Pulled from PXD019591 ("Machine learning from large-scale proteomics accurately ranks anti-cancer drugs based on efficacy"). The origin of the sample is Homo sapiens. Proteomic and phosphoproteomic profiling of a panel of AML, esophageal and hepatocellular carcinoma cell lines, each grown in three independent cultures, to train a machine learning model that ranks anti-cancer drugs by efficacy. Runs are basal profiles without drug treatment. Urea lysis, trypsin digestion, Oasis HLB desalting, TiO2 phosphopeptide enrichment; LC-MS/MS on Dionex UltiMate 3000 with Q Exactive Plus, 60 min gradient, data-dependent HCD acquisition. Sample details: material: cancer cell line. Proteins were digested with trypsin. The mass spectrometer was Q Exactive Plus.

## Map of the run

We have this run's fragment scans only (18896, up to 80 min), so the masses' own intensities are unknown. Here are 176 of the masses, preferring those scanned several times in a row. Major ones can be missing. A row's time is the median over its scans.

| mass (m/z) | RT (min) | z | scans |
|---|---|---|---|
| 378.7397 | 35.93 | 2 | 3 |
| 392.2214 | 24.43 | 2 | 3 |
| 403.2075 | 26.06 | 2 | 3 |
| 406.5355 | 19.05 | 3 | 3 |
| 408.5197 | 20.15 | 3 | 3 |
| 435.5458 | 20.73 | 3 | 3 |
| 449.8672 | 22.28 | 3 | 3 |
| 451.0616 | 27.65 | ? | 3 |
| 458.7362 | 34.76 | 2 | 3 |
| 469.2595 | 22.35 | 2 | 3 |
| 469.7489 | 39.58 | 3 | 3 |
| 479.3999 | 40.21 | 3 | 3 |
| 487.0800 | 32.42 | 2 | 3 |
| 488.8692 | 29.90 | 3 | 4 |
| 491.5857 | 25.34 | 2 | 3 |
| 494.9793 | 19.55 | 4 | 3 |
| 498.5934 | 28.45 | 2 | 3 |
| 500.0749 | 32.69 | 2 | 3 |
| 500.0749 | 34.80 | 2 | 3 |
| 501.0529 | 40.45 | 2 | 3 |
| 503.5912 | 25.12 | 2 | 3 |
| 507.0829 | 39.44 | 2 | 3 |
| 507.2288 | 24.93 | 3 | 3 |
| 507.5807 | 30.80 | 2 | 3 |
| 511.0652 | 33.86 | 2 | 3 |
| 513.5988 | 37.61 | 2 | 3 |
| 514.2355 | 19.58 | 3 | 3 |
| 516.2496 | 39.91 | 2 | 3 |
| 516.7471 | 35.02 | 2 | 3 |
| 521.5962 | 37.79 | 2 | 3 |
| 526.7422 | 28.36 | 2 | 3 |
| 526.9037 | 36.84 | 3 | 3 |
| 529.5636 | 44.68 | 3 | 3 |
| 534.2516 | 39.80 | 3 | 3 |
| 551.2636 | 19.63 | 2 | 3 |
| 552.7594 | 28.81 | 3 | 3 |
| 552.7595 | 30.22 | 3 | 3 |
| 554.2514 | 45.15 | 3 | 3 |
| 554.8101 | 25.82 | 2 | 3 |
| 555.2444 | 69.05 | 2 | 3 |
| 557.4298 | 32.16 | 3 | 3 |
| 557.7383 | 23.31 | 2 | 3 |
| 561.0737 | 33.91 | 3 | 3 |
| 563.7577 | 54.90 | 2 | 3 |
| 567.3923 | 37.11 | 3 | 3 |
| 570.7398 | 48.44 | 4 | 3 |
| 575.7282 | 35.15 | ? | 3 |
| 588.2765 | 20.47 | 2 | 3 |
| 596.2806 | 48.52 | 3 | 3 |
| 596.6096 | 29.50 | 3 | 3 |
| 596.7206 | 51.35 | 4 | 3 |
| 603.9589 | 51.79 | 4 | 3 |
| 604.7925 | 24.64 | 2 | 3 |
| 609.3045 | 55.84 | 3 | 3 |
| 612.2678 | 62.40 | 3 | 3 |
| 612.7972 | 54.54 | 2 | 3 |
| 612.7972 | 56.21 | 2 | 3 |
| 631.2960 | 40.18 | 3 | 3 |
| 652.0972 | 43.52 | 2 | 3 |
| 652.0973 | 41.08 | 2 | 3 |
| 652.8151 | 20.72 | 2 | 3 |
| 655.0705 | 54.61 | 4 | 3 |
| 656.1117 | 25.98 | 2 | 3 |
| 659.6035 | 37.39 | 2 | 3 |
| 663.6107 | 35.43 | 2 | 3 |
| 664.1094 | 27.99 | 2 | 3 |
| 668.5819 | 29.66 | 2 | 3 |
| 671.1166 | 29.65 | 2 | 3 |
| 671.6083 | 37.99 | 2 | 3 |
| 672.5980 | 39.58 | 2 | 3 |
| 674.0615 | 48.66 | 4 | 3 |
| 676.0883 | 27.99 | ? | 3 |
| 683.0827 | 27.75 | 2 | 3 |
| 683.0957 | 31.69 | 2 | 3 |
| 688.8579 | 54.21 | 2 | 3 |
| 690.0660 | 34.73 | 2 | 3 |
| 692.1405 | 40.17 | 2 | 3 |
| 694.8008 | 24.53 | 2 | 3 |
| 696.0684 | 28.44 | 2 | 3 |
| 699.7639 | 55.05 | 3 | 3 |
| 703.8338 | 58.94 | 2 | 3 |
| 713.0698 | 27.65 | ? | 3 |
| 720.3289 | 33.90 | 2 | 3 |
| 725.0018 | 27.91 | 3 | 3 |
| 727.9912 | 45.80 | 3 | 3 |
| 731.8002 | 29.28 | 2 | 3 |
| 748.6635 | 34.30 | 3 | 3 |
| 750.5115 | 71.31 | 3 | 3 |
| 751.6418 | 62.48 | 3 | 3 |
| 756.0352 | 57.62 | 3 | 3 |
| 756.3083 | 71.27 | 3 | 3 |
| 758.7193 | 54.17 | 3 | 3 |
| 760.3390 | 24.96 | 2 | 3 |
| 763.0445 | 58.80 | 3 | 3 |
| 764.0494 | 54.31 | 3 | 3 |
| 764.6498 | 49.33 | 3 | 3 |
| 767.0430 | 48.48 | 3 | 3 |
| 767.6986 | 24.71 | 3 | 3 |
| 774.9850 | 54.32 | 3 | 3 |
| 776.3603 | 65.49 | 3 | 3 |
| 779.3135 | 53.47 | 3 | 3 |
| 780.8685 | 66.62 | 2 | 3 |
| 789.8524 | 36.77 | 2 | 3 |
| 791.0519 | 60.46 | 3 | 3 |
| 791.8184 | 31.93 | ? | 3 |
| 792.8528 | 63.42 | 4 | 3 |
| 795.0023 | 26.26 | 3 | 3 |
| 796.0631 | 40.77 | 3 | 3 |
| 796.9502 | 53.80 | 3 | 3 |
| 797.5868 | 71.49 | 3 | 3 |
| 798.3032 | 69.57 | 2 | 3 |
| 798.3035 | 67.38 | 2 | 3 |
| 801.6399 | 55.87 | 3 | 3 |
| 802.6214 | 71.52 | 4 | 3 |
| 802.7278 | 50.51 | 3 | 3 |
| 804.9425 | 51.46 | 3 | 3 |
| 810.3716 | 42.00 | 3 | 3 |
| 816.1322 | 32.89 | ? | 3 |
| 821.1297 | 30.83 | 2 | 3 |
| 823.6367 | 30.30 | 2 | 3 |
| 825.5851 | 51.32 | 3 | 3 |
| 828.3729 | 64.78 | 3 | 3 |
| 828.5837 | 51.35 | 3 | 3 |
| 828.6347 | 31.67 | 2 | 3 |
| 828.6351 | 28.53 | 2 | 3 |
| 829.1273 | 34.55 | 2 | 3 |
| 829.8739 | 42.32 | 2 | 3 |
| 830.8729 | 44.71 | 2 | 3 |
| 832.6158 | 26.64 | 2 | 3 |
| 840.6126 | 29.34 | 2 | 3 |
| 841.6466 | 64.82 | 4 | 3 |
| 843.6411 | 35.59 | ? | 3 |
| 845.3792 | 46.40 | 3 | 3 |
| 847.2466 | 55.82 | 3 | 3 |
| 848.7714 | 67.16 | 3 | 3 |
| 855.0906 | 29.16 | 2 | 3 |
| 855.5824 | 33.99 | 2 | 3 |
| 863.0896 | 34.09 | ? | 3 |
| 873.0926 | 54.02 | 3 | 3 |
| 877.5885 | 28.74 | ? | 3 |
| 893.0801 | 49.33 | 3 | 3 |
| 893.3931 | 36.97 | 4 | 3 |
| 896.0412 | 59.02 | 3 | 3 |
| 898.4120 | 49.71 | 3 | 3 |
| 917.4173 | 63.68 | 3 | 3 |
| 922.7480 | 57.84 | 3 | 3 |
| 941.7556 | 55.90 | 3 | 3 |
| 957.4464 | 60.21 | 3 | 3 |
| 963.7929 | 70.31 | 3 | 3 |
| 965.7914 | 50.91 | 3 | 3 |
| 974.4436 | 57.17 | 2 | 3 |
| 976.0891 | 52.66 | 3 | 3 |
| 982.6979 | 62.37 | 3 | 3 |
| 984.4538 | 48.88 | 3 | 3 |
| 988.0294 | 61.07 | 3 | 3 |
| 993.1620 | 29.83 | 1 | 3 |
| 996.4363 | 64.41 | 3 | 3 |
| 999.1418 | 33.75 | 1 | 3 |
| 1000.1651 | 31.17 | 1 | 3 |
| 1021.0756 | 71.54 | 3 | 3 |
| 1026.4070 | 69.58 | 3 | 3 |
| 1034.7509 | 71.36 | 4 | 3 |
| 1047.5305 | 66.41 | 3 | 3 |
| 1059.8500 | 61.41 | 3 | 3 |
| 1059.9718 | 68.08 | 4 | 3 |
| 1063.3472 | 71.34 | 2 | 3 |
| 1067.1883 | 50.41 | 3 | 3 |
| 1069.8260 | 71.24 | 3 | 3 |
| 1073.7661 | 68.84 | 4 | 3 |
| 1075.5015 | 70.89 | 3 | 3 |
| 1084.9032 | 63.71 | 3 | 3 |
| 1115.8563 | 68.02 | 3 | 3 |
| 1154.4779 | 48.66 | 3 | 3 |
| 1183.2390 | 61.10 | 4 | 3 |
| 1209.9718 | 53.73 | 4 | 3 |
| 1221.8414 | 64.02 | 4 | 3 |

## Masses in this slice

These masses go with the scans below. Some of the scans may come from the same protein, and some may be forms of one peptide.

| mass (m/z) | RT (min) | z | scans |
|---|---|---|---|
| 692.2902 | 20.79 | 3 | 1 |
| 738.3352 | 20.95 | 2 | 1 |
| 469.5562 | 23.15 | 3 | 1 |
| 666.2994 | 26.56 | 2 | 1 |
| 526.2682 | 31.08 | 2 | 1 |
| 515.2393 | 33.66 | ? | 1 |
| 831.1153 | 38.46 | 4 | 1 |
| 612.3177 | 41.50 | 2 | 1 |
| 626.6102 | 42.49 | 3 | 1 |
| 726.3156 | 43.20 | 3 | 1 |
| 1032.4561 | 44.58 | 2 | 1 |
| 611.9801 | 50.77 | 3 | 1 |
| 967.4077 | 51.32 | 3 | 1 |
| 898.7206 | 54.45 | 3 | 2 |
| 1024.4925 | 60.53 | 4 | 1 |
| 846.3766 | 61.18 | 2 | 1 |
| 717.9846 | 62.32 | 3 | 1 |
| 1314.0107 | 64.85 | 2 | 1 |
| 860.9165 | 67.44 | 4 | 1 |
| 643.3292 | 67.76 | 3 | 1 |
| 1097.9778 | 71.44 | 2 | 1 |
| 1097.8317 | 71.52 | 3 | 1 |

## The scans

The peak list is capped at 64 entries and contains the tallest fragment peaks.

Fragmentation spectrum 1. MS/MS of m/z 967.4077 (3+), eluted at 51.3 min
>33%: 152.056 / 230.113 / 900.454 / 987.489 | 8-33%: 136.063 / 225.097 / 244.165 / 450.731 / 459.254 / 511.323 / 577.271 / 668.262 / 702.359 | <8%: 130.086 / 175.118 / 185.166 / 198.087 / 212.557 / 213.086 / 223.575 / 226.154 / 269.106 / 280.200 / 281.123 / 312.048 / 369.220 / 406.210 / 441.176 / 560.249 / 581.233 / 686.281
Assignments: 244.165 = y2 +PK | 459.254 = y4 +SQ | 702.359 = y6 +GW | 900.454 = y8 +PT | 450.731 = y8(2+) | 987.489 = y9 +S | 225.097 = b2 +SH | 441.176 = b4 +SE | 130.086 = y1-NH3 | 226.154 = y2-H2O | 581.233 = b6-H2O | 668.262 = b7-H3PO4
Candidates, best first:
1. SHSESAS[Phospho]PSALSSS[Phospho]PNNLSPTGWSQPK (confidence 15%)
2. SHSESASPS[Phospho]ALSSS[Phospho]PNNLSPTGWSQPK (confidence 15%)
3. SHSESASPSALS[Phospho]SS[Phospho]PNNLSPTGWSQPK (confidence 10%)
4. SHSESASPSALSS[Phospho]S[Phospho]PNNLSPTGWSQPK (confidence 10%)

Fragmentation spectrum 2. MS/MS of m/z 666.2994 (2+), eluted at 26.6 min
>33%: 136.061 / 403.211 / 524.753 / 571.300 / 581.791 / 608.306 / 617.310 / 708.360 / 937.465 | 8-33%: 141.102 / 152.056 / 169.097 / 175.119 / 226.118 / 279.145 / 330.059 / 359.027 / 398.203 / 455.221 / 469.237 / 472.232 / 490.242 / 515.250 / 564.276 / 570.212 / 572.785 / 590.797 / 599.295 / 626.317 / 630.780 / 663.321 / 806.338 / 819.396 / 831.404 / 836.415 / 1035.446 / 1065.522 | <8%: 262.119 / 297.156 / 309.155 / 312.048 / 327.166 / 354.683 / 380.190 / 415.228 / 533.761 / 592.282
Assignments: 175.119 = y1 +R | 403.211 = y3 +PM | 570.212 = y4 +S[Phospho] | 806.338 = y6 +HV | 1035.446 = y8 +TQ | 630.780 = y10(2+) +PQ | 169.097 = b2 +AP | 297.156 = b3 +Q | 398.203 = b4 +T | 663.321 = b6 +QH | 472.232 = y4-H3PO4 | 571.300 = y5-H3PO4 | 708.360 = y6-H3PO4 | 354.683 = y6-H3PO4(2+) | 836.415 = y7-H3PO4 | 937.465 = y8-H3PO4 | 469.237 = y8-H3PO4(2+) | 1065.522 = y9-H3PO4 | 581.791 = y10-H3PO4(2+) | 279.145 = b3-H2O | 380.190 = b4-H2O | 831.404 = b8-H3PO4 | 141.102 = a2 | 617.310 = prec-H3PO4(2+) | 226.118 = int(PQ) | 309.155 = int(PQT-H2O) | 327.166 = int(PQT) | 592.282 = int(PQTQH)
Candidates, best first:
1. APQTQHVS[Phospho]PMR (confidence 99%)

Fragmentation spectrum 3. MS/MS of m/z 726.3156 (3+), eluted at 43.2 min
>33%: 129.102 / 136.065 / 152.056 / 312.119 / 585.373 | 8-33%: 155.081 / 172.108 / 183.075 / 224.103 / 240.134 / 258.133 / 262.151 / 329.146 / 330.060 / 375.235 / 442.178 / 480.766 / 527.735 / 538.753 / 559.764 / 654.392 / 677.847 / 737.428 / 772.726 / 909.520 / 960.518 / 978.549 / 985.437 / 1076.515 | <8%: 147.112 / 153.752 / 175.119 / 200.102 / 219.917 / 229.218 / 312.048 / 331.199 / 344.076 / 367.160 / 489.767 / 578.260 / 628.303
Assignments: 175.119 = y1 +R | 262.151 = y2 +S | 375.235 = y3 +L | 585.373 = y5 +PL | 200.102 = b2 +QA | 329.146 = b3 +E | 654.392 = y6-H3PO4 | 909.520 = y9-H3PO4 | 1076.515 = y10-H3PO4 | 183.075 = b2-NH3 | 312.119 = b3-NH3 | 442.178 = b4-H2O | 985.437 = b9-H2O | 172.108 = a2
Candidates, best first:
1. QAEMGTQEKS[Phospho]PGTS[Phospho]PLLSR (confidence 95%)

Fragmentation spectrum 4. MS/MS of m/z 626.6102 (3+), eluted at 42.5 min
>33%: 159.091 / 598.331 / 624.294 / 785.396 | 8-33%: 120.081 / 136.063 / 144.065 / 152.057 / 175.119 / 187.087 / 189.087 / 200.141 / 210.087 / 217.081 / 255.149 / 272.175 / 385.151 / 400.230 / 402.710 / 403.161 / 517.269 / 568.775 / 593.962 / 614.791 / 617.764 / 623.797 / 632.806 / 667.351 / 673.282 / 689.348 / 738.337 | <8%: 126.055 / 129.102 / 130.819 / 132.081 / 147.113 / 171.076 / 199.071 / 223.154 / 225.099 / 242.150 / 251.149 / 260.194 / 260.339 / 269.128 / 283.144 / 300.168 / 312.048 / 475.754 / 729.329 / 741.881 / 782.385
Assignments: 175.119 = y1 +R | 400.230 = y3 +PQ | 598.331 = y5 +PT | 617.764 = y11(2+) | 738.337 = y13(2+) +LQ | 217.081 = b2 +DT | 403.161 = b3 +W | 667.351 = y6-H3PO4 | 402.710 = y7-H3PO4(2+) | 568.775 = y11-H3PO4(2+) | 632.806 = y12-H3PO4(2+) | 673.282 = y12-NH3(2+) | 689.348 = y13-H3PO4(2+) | 729.329 = y13-H2O(2+) | 782.385 = y14-H3PO4(2+) | 199.071 = b2-H2O | 385.151 = b3-H2O | 189.087 = a2 | 225.099 = int(SH) | 242.150 = int(LQ) | 272.175 = int(WL-CO) | 300.168 = int(WL) | 159.091 = immonium W
Candidates, best first:
1. DTWLQSASSHS[Phospho]PTPQR (confidence 95%)

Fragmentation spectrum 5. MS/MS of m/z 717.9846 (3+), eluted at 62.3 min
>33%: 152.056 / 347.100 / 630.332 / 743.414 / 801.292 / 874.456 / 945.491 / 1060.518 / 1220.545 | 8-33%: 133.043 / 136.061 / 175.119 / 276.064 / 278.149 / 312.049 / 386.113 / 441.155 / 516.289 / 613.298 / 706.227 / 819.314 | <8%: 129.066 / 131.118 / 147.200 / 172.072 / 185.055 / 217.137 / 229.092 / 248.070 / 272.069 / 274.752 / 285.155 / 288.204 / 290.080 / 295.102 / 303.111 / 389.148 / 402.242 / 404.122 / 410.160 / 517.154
Assignments: 175.119 = y1 +R | 288.204 = y2 +L | 402.242 = y3 +N | 516.289 = y4 +N | 630.332 = y5 +N | 743.414 = y6 +I | 874.456 = y7 +M | 945.491 = y8 +A | 1060.518 = y9 +D | 1220.545 = y10 +C[Carbamidomethyl] | 290.080 = b2 +EC[Carbamidomethyl] | 404.122 = b3 +N | 706.227 = b6 +MGN | 819.314 = b7 +L | 272.069 = b2-H2O | 386.113 = b3-H2O | 517.154 = b4-H2O | 172.072 = int(GN) | 229.092 = int(NN) | 248.070 = int(C[Carbamidomethyl]D-CO) | 276.064 = int(C[Carbamidomethyl]D) | 285.155 = int(GNL) | 303.111 = int(NMG) | 347.100 = int(C[Carbamidomethyl]DA) | 389.148 = int(IC[Carbamidomethyl]D) | 133.043 = immonium C(cam)
Candidates, best first:
1. EC[Carbamidomethyl]NMGNLIC[Carbamidomethyl]DAMINNNLR (confidence 99%)

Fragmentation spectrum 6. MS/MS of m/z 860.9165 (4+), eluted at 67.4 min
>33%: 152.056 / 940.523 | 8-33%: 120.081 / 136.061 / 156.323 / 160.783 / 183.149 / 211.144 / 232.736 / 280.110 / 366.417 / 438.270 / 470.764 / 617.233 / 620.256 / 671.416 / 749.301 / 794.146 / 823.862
Assignments: 671.416 = y6 | 940.523 = y9 +PGD | 470.764 = y9(2+) | 620.256 = b5 | 749.301 = b6 +E | 183.149 = int(PL-CO) | 211.144 = int(PL) | 120.081 = immonium F
Candidates, best first:
1. ARS[Phospho]PQELDQGTGAALC[Carbamidomethyl]FFNPLFPGDLGPTKR (confidence 60%)

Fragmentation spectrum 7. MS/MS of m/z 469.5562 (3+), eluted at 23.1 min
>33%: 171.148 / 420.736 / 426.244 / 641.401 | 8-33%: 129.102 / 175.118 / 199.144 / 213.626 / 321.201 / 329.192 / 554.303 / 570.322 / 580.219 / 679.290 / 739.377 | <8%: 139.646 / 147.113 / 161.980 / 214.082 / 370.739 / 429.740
Assignments: 175.118 = y1 +R | 329.192 = y3 +PG | 426.244 = y4 +P | 213.626 = y4(2+) | 554.303 = y6 +GA | 580.219 = b5 | 679.290 = b6 +V
Candidates, best first:
1. RS[Phospho]QAGVSSGAPPGR (confidence 80%)
2. RSQAGVS[Phospho]SGAPPGR (confidence 5%)

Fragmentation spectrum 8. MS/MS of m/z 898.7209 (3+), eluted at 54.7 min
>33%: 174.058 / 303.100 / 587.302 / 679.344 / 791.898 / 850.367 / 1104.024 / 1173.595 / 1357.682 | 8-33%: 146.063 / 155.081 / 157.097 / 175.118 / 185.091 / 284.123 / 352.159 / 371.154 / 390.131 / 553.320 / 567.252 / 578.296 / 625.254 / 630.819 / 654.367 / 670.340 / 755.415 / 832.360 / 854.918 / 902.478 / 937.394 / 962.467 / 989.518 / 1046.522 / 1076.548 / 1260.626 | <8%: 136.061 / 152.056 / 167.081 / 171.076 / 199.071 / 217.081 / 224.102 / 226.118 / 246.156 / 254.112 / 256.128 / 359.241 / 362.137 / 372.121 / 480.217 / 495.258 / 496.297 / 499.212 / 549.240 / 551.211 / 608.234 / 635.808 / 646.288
Assignments: 175.118 = y1 +R | 246.156 = y2 +A | 359.241 = y3 +L | 496.297 = y4 +H | 553.320 = y5 +G | 654.367 = y6 +T | 755.415 = y7 +T | 902.478 = y8 +F | 989.518 = y9 +S | 495.258 = y9(2+) | 1076.548 = y10 +S | 1173.595 = y11 +P | 587.302 = y11(2+) | 1260.626 = y12 +S | 630.819 = y12(2+) | 1357.682 = y13 +P | 679.344 = y13(2+) | 791.898 = y16(2+) +PGA | 174.058 = b1 +[Acetyl]-M | 303.100 = b2 +E | 390.131 = b3 +S | 578.296 = y11-H2O(2+) | 670.340 = y13-H2O(2+) | 854.918 = y18-H3PO4(2+) | 962.467 = y21-H3PO4(2+) | 1104.024 = y24-H3PO4(2+) | 372.121 = b3-H2O | 146.063 = a1 | 362.137 = a3 | 155.081 = int(PG) | 157.097 = int(SP-CO) | 167.081 = int(SP-H2O) | 185.091 = int(SP) | 199.071 = int(ES-H2O) | 217.081 = int(ES) | 226.118 = int(PGA) | 256.128 = int(APS) | 284.123 = int(PGE) | 371.154 = int(ESPG) | 499.212 = int(PGESGA)
Candidates, best first:
1. [Acetyl]-MESPGESGAGS[Phospho]PGAPSPSSFTTGHLAR (confidence 98%)

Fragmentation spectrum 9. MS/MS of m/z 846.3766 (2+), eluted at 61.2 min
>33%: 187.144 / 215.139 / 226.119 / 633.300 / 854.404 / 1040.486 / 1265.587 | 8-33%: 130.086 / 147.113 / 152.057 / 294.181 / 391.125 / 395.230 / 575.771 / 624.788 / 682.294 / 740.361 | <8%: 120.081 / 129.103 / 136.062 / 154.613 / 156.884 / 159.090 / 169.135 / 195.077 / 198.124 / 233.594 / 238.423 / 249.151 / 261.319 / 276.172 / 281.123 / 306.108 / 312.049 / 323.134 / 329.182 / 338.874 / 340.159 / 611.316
Assignments: 147.113 = y1 +K | 294.181 = y2 +F | 395.230 = y3 +T | 682.294 = y10(2+) | 215.139 = b2 +TL | 329.182 = b3 +N | 854.404 = b7 | 129.103 = y1-H2O | 130.086 = y1-NH3 | 276.172 = y2-H2O | 611.316 = y5-H3PO4 | 1040.486 = y8-H3PO4 | 1265.587 = y10-H3PO4 | 633.300 = y10-H3PO4(2+) | 187.144 = a2 | 198.124 = int(PQ-CO) | 226.119 = int(PQ) | 340.159 = int(NPQ) | 120.081 = immonium F | 159.090 = immonium W
Candidates, best first:
1. TLNPQWNES[Phospho]FTFK (confidence 98%)

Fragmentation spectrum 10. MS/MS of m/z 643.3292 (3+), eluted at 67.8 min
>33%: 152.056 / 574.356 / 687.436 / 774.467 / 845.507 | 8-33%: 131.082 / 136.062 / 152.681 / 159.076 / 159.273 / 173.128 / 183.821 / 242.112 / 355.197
Assignments: 574.356 = y6 | 687.436 = y7 +L | 774.467 = y8 +S | 845.507 = y9 +A | 159.076 = b2 +SA | 242.112 = b3-H3PO4 | 355.197 = b4-H3PO4 | 131.082 = a2
Candidates, best first:
1. SAT[Phospho]LSGSATNLASLTAALAK (confidence 35%)
2. SATLSGS[Phospho]ATNLASLTAALAK (confidence 25%)
3. SATLSGSAT[Phospho]NLASLTAALAK (confidence 15%)
4. SATLS[Phospho]GSATNLASLTAALAK (confidence 10%)

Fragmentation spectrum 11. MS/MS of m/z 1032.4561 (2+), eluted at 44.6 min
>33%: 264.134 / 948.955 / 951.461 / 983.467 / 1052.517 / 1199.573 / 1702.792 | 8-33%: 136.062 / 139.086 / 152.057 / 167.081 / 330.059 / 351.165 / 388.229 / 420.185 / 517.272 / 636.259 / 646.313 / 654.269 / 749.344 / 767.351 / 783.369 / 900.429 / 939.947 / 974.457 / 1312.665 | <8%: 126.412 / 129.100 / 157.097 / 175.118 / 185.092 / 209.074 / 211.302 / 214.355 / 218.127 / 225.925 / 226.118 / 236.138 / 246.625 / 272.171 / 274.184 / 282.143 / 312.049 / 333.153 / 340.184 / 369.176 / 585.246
Assignments: 175.118 = y1 +R | 274.184 = y2 +V | 388.229 = y3 +N | 517.272 = y4 +E | 646.313 = y5 +E | 783.369 = y6 +H | 951.461 = y8 +PA | 1052.517 = y9 +T | 1199.573 = y10 +F | 1312.665 = y11 +I | 1702.792 = y15 | 900.429 = y16(2+) +P | 948.955 = y17(2+) +P | 939.947 = y17-H2O(2+) | 167.081 = b2-H3PO4 | 264.134 = b3-H3PO4 | 351.165 = b4-H3PO4 | 654.269 = b7-H3PO4 | 767.351 = b8-H3PO4 | 983.467 = prec-H3PO4(2+) | 157.097 = int(PS-CO) | 185.092 = int(PS) | 282.143 = int(PPS) | 369.176 = int(PPSS) | 585.246 = int(PPSSSE)
Candidates, best first:
1. S[Phospho]PPSSSEIFTPAHEENVR (confidence 40%)
2. SPPSSS[Phospho]EIFTPAHEENVR (confidence 35%)
3. SPPSS[Phospho]SEIFTPAHEENVR (confidence 20%)

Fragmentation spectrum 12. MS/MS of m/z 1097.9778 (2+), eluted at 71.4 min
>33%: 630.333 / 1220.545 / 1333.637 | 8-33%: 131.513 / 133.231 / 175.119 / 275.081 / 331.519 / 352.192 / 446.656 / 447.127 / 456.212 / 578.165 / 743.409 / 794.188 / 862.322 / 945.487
Assignments: 175.119 = y1 +R | 630.333 = y5 | 743.409 = y6 +I | 945.487 = y8 +AM | 1220.545 = y10 +C[Carbamidomethyl]D | 1333.637 = y11 +I | 447.127 = b3 +[Carbamyl]-EC[Carbamidomethyl]N | 578.165 = b4 +M | 862.322 = b7 +GNL | 275.081 = int(C[Carbamidomethyl]N)
Candidates, best first:
1. [Carbamyl]-EC[Carbamidomethyl]NMGNLIC[Carbamidomethyl]DAMINNNLR (confidence 40%)

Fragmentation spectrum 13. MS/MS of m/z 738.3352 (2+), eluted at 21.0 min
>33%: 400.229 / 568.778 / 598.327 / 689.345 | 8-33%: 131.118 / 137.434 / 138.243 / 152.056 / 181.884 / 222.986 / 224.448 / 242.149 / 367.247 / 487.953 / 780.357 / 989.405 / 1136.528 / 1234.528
Assignments: 400.229 = y3 +PQR | 598.327 = y5 +PT | 1234.528 = y11 | 242.149 = b2 +LQ | 1136.528 = y11-H3PO4 | 568.778 = y11-H3PO4(2+) | 780.357 = b8-H3PO4 | 689.345 = prec-H3PO4(2+)
Candidates, best first:
1. LQSASSHS[Phospho]PTPQR (confidence 75%)
2. LQSASS[Phospho]HSPTPQR (confidence 10%)

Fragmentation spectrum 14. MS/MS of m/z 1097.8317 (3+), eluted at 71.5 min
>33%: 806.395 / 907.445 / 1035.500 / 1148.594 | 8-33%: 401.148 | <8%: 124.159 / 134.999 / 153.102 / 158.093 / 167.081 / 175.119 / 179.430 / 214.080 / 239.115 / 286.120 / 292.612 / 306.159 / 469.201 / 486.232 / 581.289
Assignments: 175.119 = y1 +R | 306.159 = y2 +M | 581.289 = y4 +FQ | 806.395 = y6 +PQ | 907.445 = y7 +T | 1035.500 = y8 +Q | 1148.594 = y9 +L | 158.093 = y1-NH3 | 153.102 = b2-H2O | 286.120 = int(PMG) | 401.148 = int(PMGD)
Candidates, best first:
1. VASSSSGNNFLSGSPAS[Phospho]PMGDILQTPQFQMR (confidence 25%)
2. VASSSSGNNFLSGS[Phospho]PASPMGDILQTPQFQMR (confidence 15%)

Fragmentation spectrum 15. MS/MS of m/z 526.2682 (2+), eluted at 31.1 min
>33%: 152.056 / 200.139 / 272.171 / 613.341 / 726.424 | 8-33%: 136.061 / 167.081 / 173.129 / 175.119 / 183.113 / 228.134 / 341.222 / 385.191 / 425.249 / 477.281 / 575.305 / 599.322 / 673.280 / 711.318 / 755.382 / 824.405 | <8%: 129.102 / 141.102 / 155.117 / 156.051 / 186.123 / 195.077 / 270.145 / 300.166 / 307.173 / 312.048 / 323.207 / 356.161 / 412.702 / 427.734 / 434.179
Assignments: 175.119 = y1 +R | 272.171 = y2 +P | 711.318 = y6 | 356.161 = y6(2+) | 824.405 = y7 +L | 412.702 = y7(2+) | 228.134 = b2 +NL | 341.222 = b3 +L | 613.341 = y6-H3PO4 | 307.173 = y6-H3PO4(2+) | 726.424 = y7-H3PO4 | 323.207 = b3-H2O | 200.139 = a2 | 477.281 = prec-H3PO4(2+) | 186.123 = int(GK)
Candidates, best first:
1. NLLSGKS[Phospho]PR (confidence 90%)
2. NLLS[Phospho]GKSPR (confidence 5%)

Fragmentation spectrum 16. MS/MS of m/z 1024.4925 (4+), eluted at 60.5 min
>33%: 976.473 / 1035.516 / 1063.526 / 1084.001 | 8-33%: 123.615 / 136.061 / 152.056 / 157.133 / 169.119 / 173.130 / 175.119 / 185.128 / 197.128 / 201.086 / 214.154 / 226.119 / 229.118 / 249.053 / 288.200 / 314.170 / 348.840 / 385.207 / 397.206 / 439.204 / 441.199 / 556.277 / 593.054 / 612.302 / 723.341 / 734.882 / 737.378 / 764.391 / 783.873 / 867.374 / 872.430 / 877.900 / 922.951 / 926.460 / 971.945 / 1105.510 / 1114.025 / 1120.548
Assignments: 175.119 = y1 +R | 288.200 = y2 +L | 764.391 = y6 | 976.473 = y8 +PD | 783.873 = y13(2+) | 877.900 = y15(2+) +TS | 971.945 = y17(2+) +TS | 723.341 = y19(3+) +PQ | 185.128 = b2 +LA | 314.170 = b3 +E | 385.207 = b4 +A | 737.378 = b8 | 734.882 = y13-H3PO4(2+) | 872.430 = y16-H3PO4(2+) | 922.951 = y17-H3PO4(2+) | 1035.516 = y19-H3PO4(2+) | 1120.548 = y21-H3PO4(2+) | 157.133 = a2 | 197.128 = int(PV) | 201.086 = int(AE) | 226.119 = int(PQ) | 229.118 = int(VE) | 441.199 = int(PVED)
Candidates, best first:
1. LAEAPSPAPTPSPTPVEDLGPQTSTSPGRLS[Phospho]PDFAEELR (confidence 90%)

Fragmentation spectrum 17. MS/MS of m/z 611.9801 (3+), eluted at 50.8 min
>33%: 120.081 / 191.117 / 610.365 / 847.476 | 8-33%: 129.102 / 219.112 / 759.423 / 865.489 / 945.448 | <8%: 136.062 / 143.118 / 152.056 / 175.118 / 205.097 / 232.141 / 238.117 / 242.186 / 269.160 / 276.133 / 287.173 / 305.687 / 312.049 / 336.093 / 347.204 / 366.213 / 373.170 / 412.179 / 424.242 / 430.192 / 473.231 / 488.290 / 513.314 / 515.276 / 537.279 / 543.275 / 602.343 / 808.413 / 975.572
Assignments: 175.118 = y1 +R | 232.141 = y2 +G | 513.314 = y5 +PIA | 610.365 = y6 +P | 305.687 = y6(2+) | 945.448 = y9 +PGT[Phospho] | 473.231 = y9(2+) | 537.279 = y10(2+) +K | 808.413 = y16(2+) | 219.112 = b2 +AF | 276.133 = b3 +G | 347.204 = y7-H3PO4(2+) | 847.476 = y9-H3PO4 | 424.242 = y9-H3PO4(2+) | 975.572 = y10-H3PO4 | 488.290 = y10-H3PO4(2+) | 602.343 = y12-H3PO4(2+) | 759.423 = y16-H3PO4(2+) | 191.117 = a2 | 205.097 = int(FG) | 242.186 = int(IK) | 336.093 = int(PGT[Phospho]) | 373.170 = int(SGID) | 120.081 = immonium F
Candidates, best first:
1. AFGSGIDIKPGT[Phospho]PPIAGR (confidence 99%)

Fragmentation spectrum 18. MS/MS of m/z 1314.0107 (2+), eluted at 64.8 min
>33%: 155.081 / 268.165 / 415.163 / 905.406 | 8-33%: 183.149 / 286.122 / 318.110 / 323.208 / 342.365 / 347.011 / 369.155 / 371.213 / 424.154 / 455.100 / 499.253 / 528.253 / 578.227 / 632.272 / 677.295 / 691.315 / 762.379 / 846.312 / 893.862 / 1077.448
Assignments: 268.165 = b3 +LPG | 528.253 = b5 +ME | 691.315 = b6 +Y | 905.406 = b8 +VD | 1077.448 = b10 +GD | 183.149 = a2 | 286.122 = int(PGM) | 318.110 = int(GME) | 415.163 = int(PGME) | 424.154 = int(MEY) | 578.227 = int(PGMEY) | 677.295 = int(PGMEYV)
Candidates, best first:
1. LPGMEYVDGDFQC[Carbamidomethyl]HTFDSS[Phospho]NVE (confidence 25%)
2. LPGMEYVDGDFQC[Carbamidomethyl]HTFDS[Phospho]SNVE (confidence 20%)
3. LPGMEYVDGDFQC[Carbamidomethyl]HT[Phospho]FDSSNVE (confidence 10%)

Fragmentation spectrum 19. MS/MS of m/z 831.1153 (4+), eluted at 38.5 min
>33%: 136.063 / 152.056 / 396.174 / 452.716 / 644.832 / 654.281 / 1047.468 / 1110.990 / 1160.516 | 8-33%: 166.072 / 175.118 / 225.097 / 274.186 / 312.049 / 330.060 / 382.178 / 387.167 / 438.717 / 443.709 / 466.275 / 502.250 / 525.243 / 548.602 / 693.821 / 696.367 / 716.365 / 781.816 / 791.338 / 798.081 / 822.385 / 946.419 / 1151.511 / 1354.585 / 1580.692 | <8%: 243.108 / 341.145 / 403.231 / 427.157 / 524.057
Assignments: 175.118 = y1 +R | 274.186 = y2 +V | 403.231 = y3 +E | 716.365 = y6 +ANQ | 946.419 = y8 +DD | 1047.468 = y9 +T | 1354.585 = y12 +GSY | 1580.692 = y14 +PE | 225.097 = b2 +HS | 427.157 = b4 +SD | 654.281 = b6 +IN | 791.338 = b7 +H | 396.174 = b7(2+) | 452.716 = b8(2+) +L | 502.250 = b9(2+) +V | 1110.990 = y20-H3PO4(2+) | 1160.516 = y21-H3PO4(2+) | 387.167 = b7-H2O(2+) | 443.709 = b8-H2O(2+) | 822.385 = b15-H3PO4(2+) | 243.108 = int(NQ)
Candidates, best first:
1. HSSDINHLVTQGRES[Phospho]PEGSYTDDANQEVR (confidence 90%)
2. HSSDINHLVT[Phospho]QGRESPEGSYTDDANQEVR (confidence 10%)

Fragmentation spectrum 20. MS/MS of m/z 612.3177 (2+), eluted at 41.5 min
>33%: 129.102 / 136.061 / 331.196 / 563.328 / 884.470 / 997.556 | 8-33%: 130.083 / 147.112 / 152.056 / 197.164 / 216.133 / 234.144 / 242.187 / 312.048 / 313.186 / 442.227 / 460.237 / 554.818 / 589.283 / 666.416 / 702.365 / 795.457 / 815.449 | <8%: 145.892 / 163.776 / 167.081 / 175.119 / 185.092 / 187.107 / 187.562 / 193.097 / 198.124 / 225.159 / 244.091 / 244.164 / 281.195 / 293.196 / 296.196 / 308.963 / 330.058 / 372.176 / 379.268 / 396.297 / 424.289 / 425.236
Assignments: 147.112 = y1 +K | 234.144 = y2 +S | 331.196 = y3 +P | 460.237 = y4 +E | 589.283 = y5 +E | 702.365 = y6 +L | 815.449 = y7 +I | 242.187 = b2 +KI | 129.102 = y1-H2O | 216.133 = y2-H2O | 313.186 = y3-H2O | 442.227 = y4-H2O | 884.470 = y8-H3PO4 | 997.556 = y9-H3PO4 | 225.159 = b2-NH3 | 424.289 = b4-H3PO4 | 666.416 = b6-H3PO4 | 795.457 = b7-H3PO4 | 563.328 = prec-H3PO4(2+) | 167.081 = int(PS-H2O) | 185.092 = int(PS) | 372.176 = int(LEE)
Candidates, best first:
1. KIS[Phospho]ILEEPSK (confidence 99%)

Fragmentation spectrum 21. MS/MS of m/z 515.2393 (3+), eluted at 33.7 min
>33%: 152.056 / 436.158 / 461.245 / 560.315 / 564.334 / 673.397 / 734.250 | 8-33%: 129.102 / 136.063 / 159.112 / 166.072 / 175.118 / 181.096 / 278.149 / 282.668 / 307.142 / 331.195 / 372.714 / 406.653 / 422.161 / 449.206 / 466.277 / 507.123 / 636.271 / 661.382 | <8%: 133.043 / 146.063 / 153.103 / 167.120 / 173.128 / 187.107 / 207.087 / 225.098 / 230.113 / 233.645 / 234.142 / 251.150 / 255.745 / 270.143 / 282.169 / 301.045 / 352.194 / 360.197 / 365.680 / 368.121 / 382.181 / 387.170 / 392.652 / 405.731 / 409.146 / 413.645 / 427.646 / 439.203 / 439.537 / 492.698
Assignments: 175.118 = y1 +R | 360.197 = y3 +QG | 461.245 = y4 +T | 560.315 = y5 +V | 673.397 = y6 +L | 405.731 = y7(2+) +H | 225.098 = b2 +HS | 507.123 = b4 +S[Phospho]D | 734.250 = b6 +IN | 436.158 = b7(2+) +H | 492.698 = b8(2+) +L | 207.087 = b2-H2O | 409.146 = b4-H3PO4 | 636.271 = b6-H3PO4 | 387.170 = b7-H3PO4(2+) | 427.646 = b7-NH3(2+) | 230.113 = int(TQ) | 251.150 = int(HL)
Candidates, best first:
1. HSS[Phospho]DINHLVTQGR (confidence 70%)
2. HS[Phospho]SDINHLVTQGR (confidence 30%)

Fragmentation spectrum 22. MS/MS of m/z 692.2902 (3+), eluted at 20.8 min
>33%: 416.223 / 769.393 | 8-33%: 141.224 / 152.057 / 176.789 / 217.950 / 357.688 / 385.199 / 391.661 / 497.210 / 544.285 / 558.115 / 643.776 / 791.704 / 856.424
Assignments: 416.223 = y4 | 544.285 = y5 +Q | 769.393 = y7 +PQ | 385.199 = y7(2+) | 856.424 = y8 +S
Candidates, best first:
1. AQHNDS[Phospho]EQTQSPQQPGSR (confidence 55%)
2. AQHNDSEQT[Phospho]QSPQQPGSR (confidence 30%)

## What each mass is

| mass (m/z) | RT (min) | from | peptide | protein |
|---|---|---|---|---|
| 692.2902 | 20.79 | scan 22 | AQHNDS[Phospho]EQTQSPQQPGSR (site uncertain) | GREM1 |
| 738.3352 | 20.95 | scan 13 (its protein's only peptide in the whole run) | LQSASSHS[Phospho]PTPQR (uncertain) | DNM2, if the peptide is right (rests on one peptide) |
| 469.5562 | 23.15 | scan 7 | RS[Phospho]QAGVSSGAPPGR (site uncertain) | NUMA1 |
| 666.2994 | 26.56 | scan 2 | APQTQHVS[Phospho]PMR | EEF1D |
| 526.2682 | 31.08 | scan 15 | NLLSGKS[Phospho]PR (site uncertain) | TCOF1 |
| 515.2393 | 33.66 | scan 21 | HSS[Phospho]DINHLVTQGR (site uncertain) | FNBP1L |
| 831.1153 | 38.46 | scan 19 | HSSDINHLVTQGRES[Phospho]PEGSYTDDANQEVR (site uncertain) | FNBP1L |
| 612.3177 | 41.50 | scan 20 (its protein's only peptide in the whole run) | KIS[Phospho]ILEEPSK | SPATS2L (rests on one peptide) |
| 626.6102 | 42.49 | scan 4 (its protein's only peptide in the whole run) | DTWLQSASSHS[Phospho]PTPQR | DNM2 (rests on one peptide) |
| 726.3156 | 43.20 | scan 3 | QAEMGTQEKS[Phospho]PGTS[Phospho]PLLSR | LARP6 |
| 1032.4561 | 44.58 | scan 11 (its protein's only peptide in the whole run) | S[Phospho]PPSSSEIFTPAHEENVR (site uncertain) | MCRIP1 (rests on one peptide) |
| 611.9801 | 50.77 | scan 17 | AFGSGIDIKPGT[Phospho]PPIAGR | PRRC2C |
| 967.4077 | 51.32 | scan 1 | SHSESAS[Phospho]PSALSSS[Phospho]PNNLSPTGWSQPK (only a guess) | RAF1, if the peptide is right |
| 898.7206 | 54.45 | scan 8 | [Acetyl]-MESPGESGAGS[Phospho]PGAPSPSSFTTGHLAR | RIN1 |
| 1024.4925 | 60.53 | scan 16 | LAEAPSPAPTPSPTPVEDLGPQTSTSPGRLS[Phospho]PDFAEELR | a variant or close relative of SCRIB |
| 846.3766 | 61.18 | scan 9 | TLNPQWNES[Phospho]FTFK | PRKCA |
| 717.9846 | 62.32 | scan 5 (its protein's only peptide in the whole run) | EC[Carbamidomethyl]NMGNLIC[Carbamidomethyl]DAMINNNLR | NT5E (rests on one peptide) |
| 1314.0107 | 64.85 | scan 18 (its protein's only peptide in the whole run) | LPGMEYVDGDFQC[Carbamidomethyl]HTFDSS[Phospho]NVE (only a guess) | IGFBP5, if the peptide is right (rests on one peptide) |
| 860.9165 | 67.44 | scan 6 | ARS[Phospho]PQELDQGTGAALC[Carbamidomethyl]FFNPLFPGDLGPTKR (uncertain) | RIN1, if the peptide is right |
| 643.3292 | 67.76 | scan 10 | SAT[Phospho]LSGSATNLASLTAALAK (site uncertain) | KIF13B |
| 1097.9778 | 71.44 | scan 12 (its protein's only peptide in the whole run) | [Carbamyl]-EC[Carbamidomethyl]NMGNLIC[Carbamidomethyl]DAMINNNLR (only a guess) | NT5E, if the peptide is right (rests on one peptide) |
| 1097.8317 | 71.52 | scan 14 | VASSSSGNNFLSGSPAS[Phospho]PMGDILQTPQFQMR (only a guess) | NUMA1, if the peptide is right |

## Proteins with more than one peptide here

- Scans 19 and 21: 2 peptides of Formin-binding protein 1-like (FNBP1L, Q5T0N5). These scans cover residues 487-515 of its 605 residues.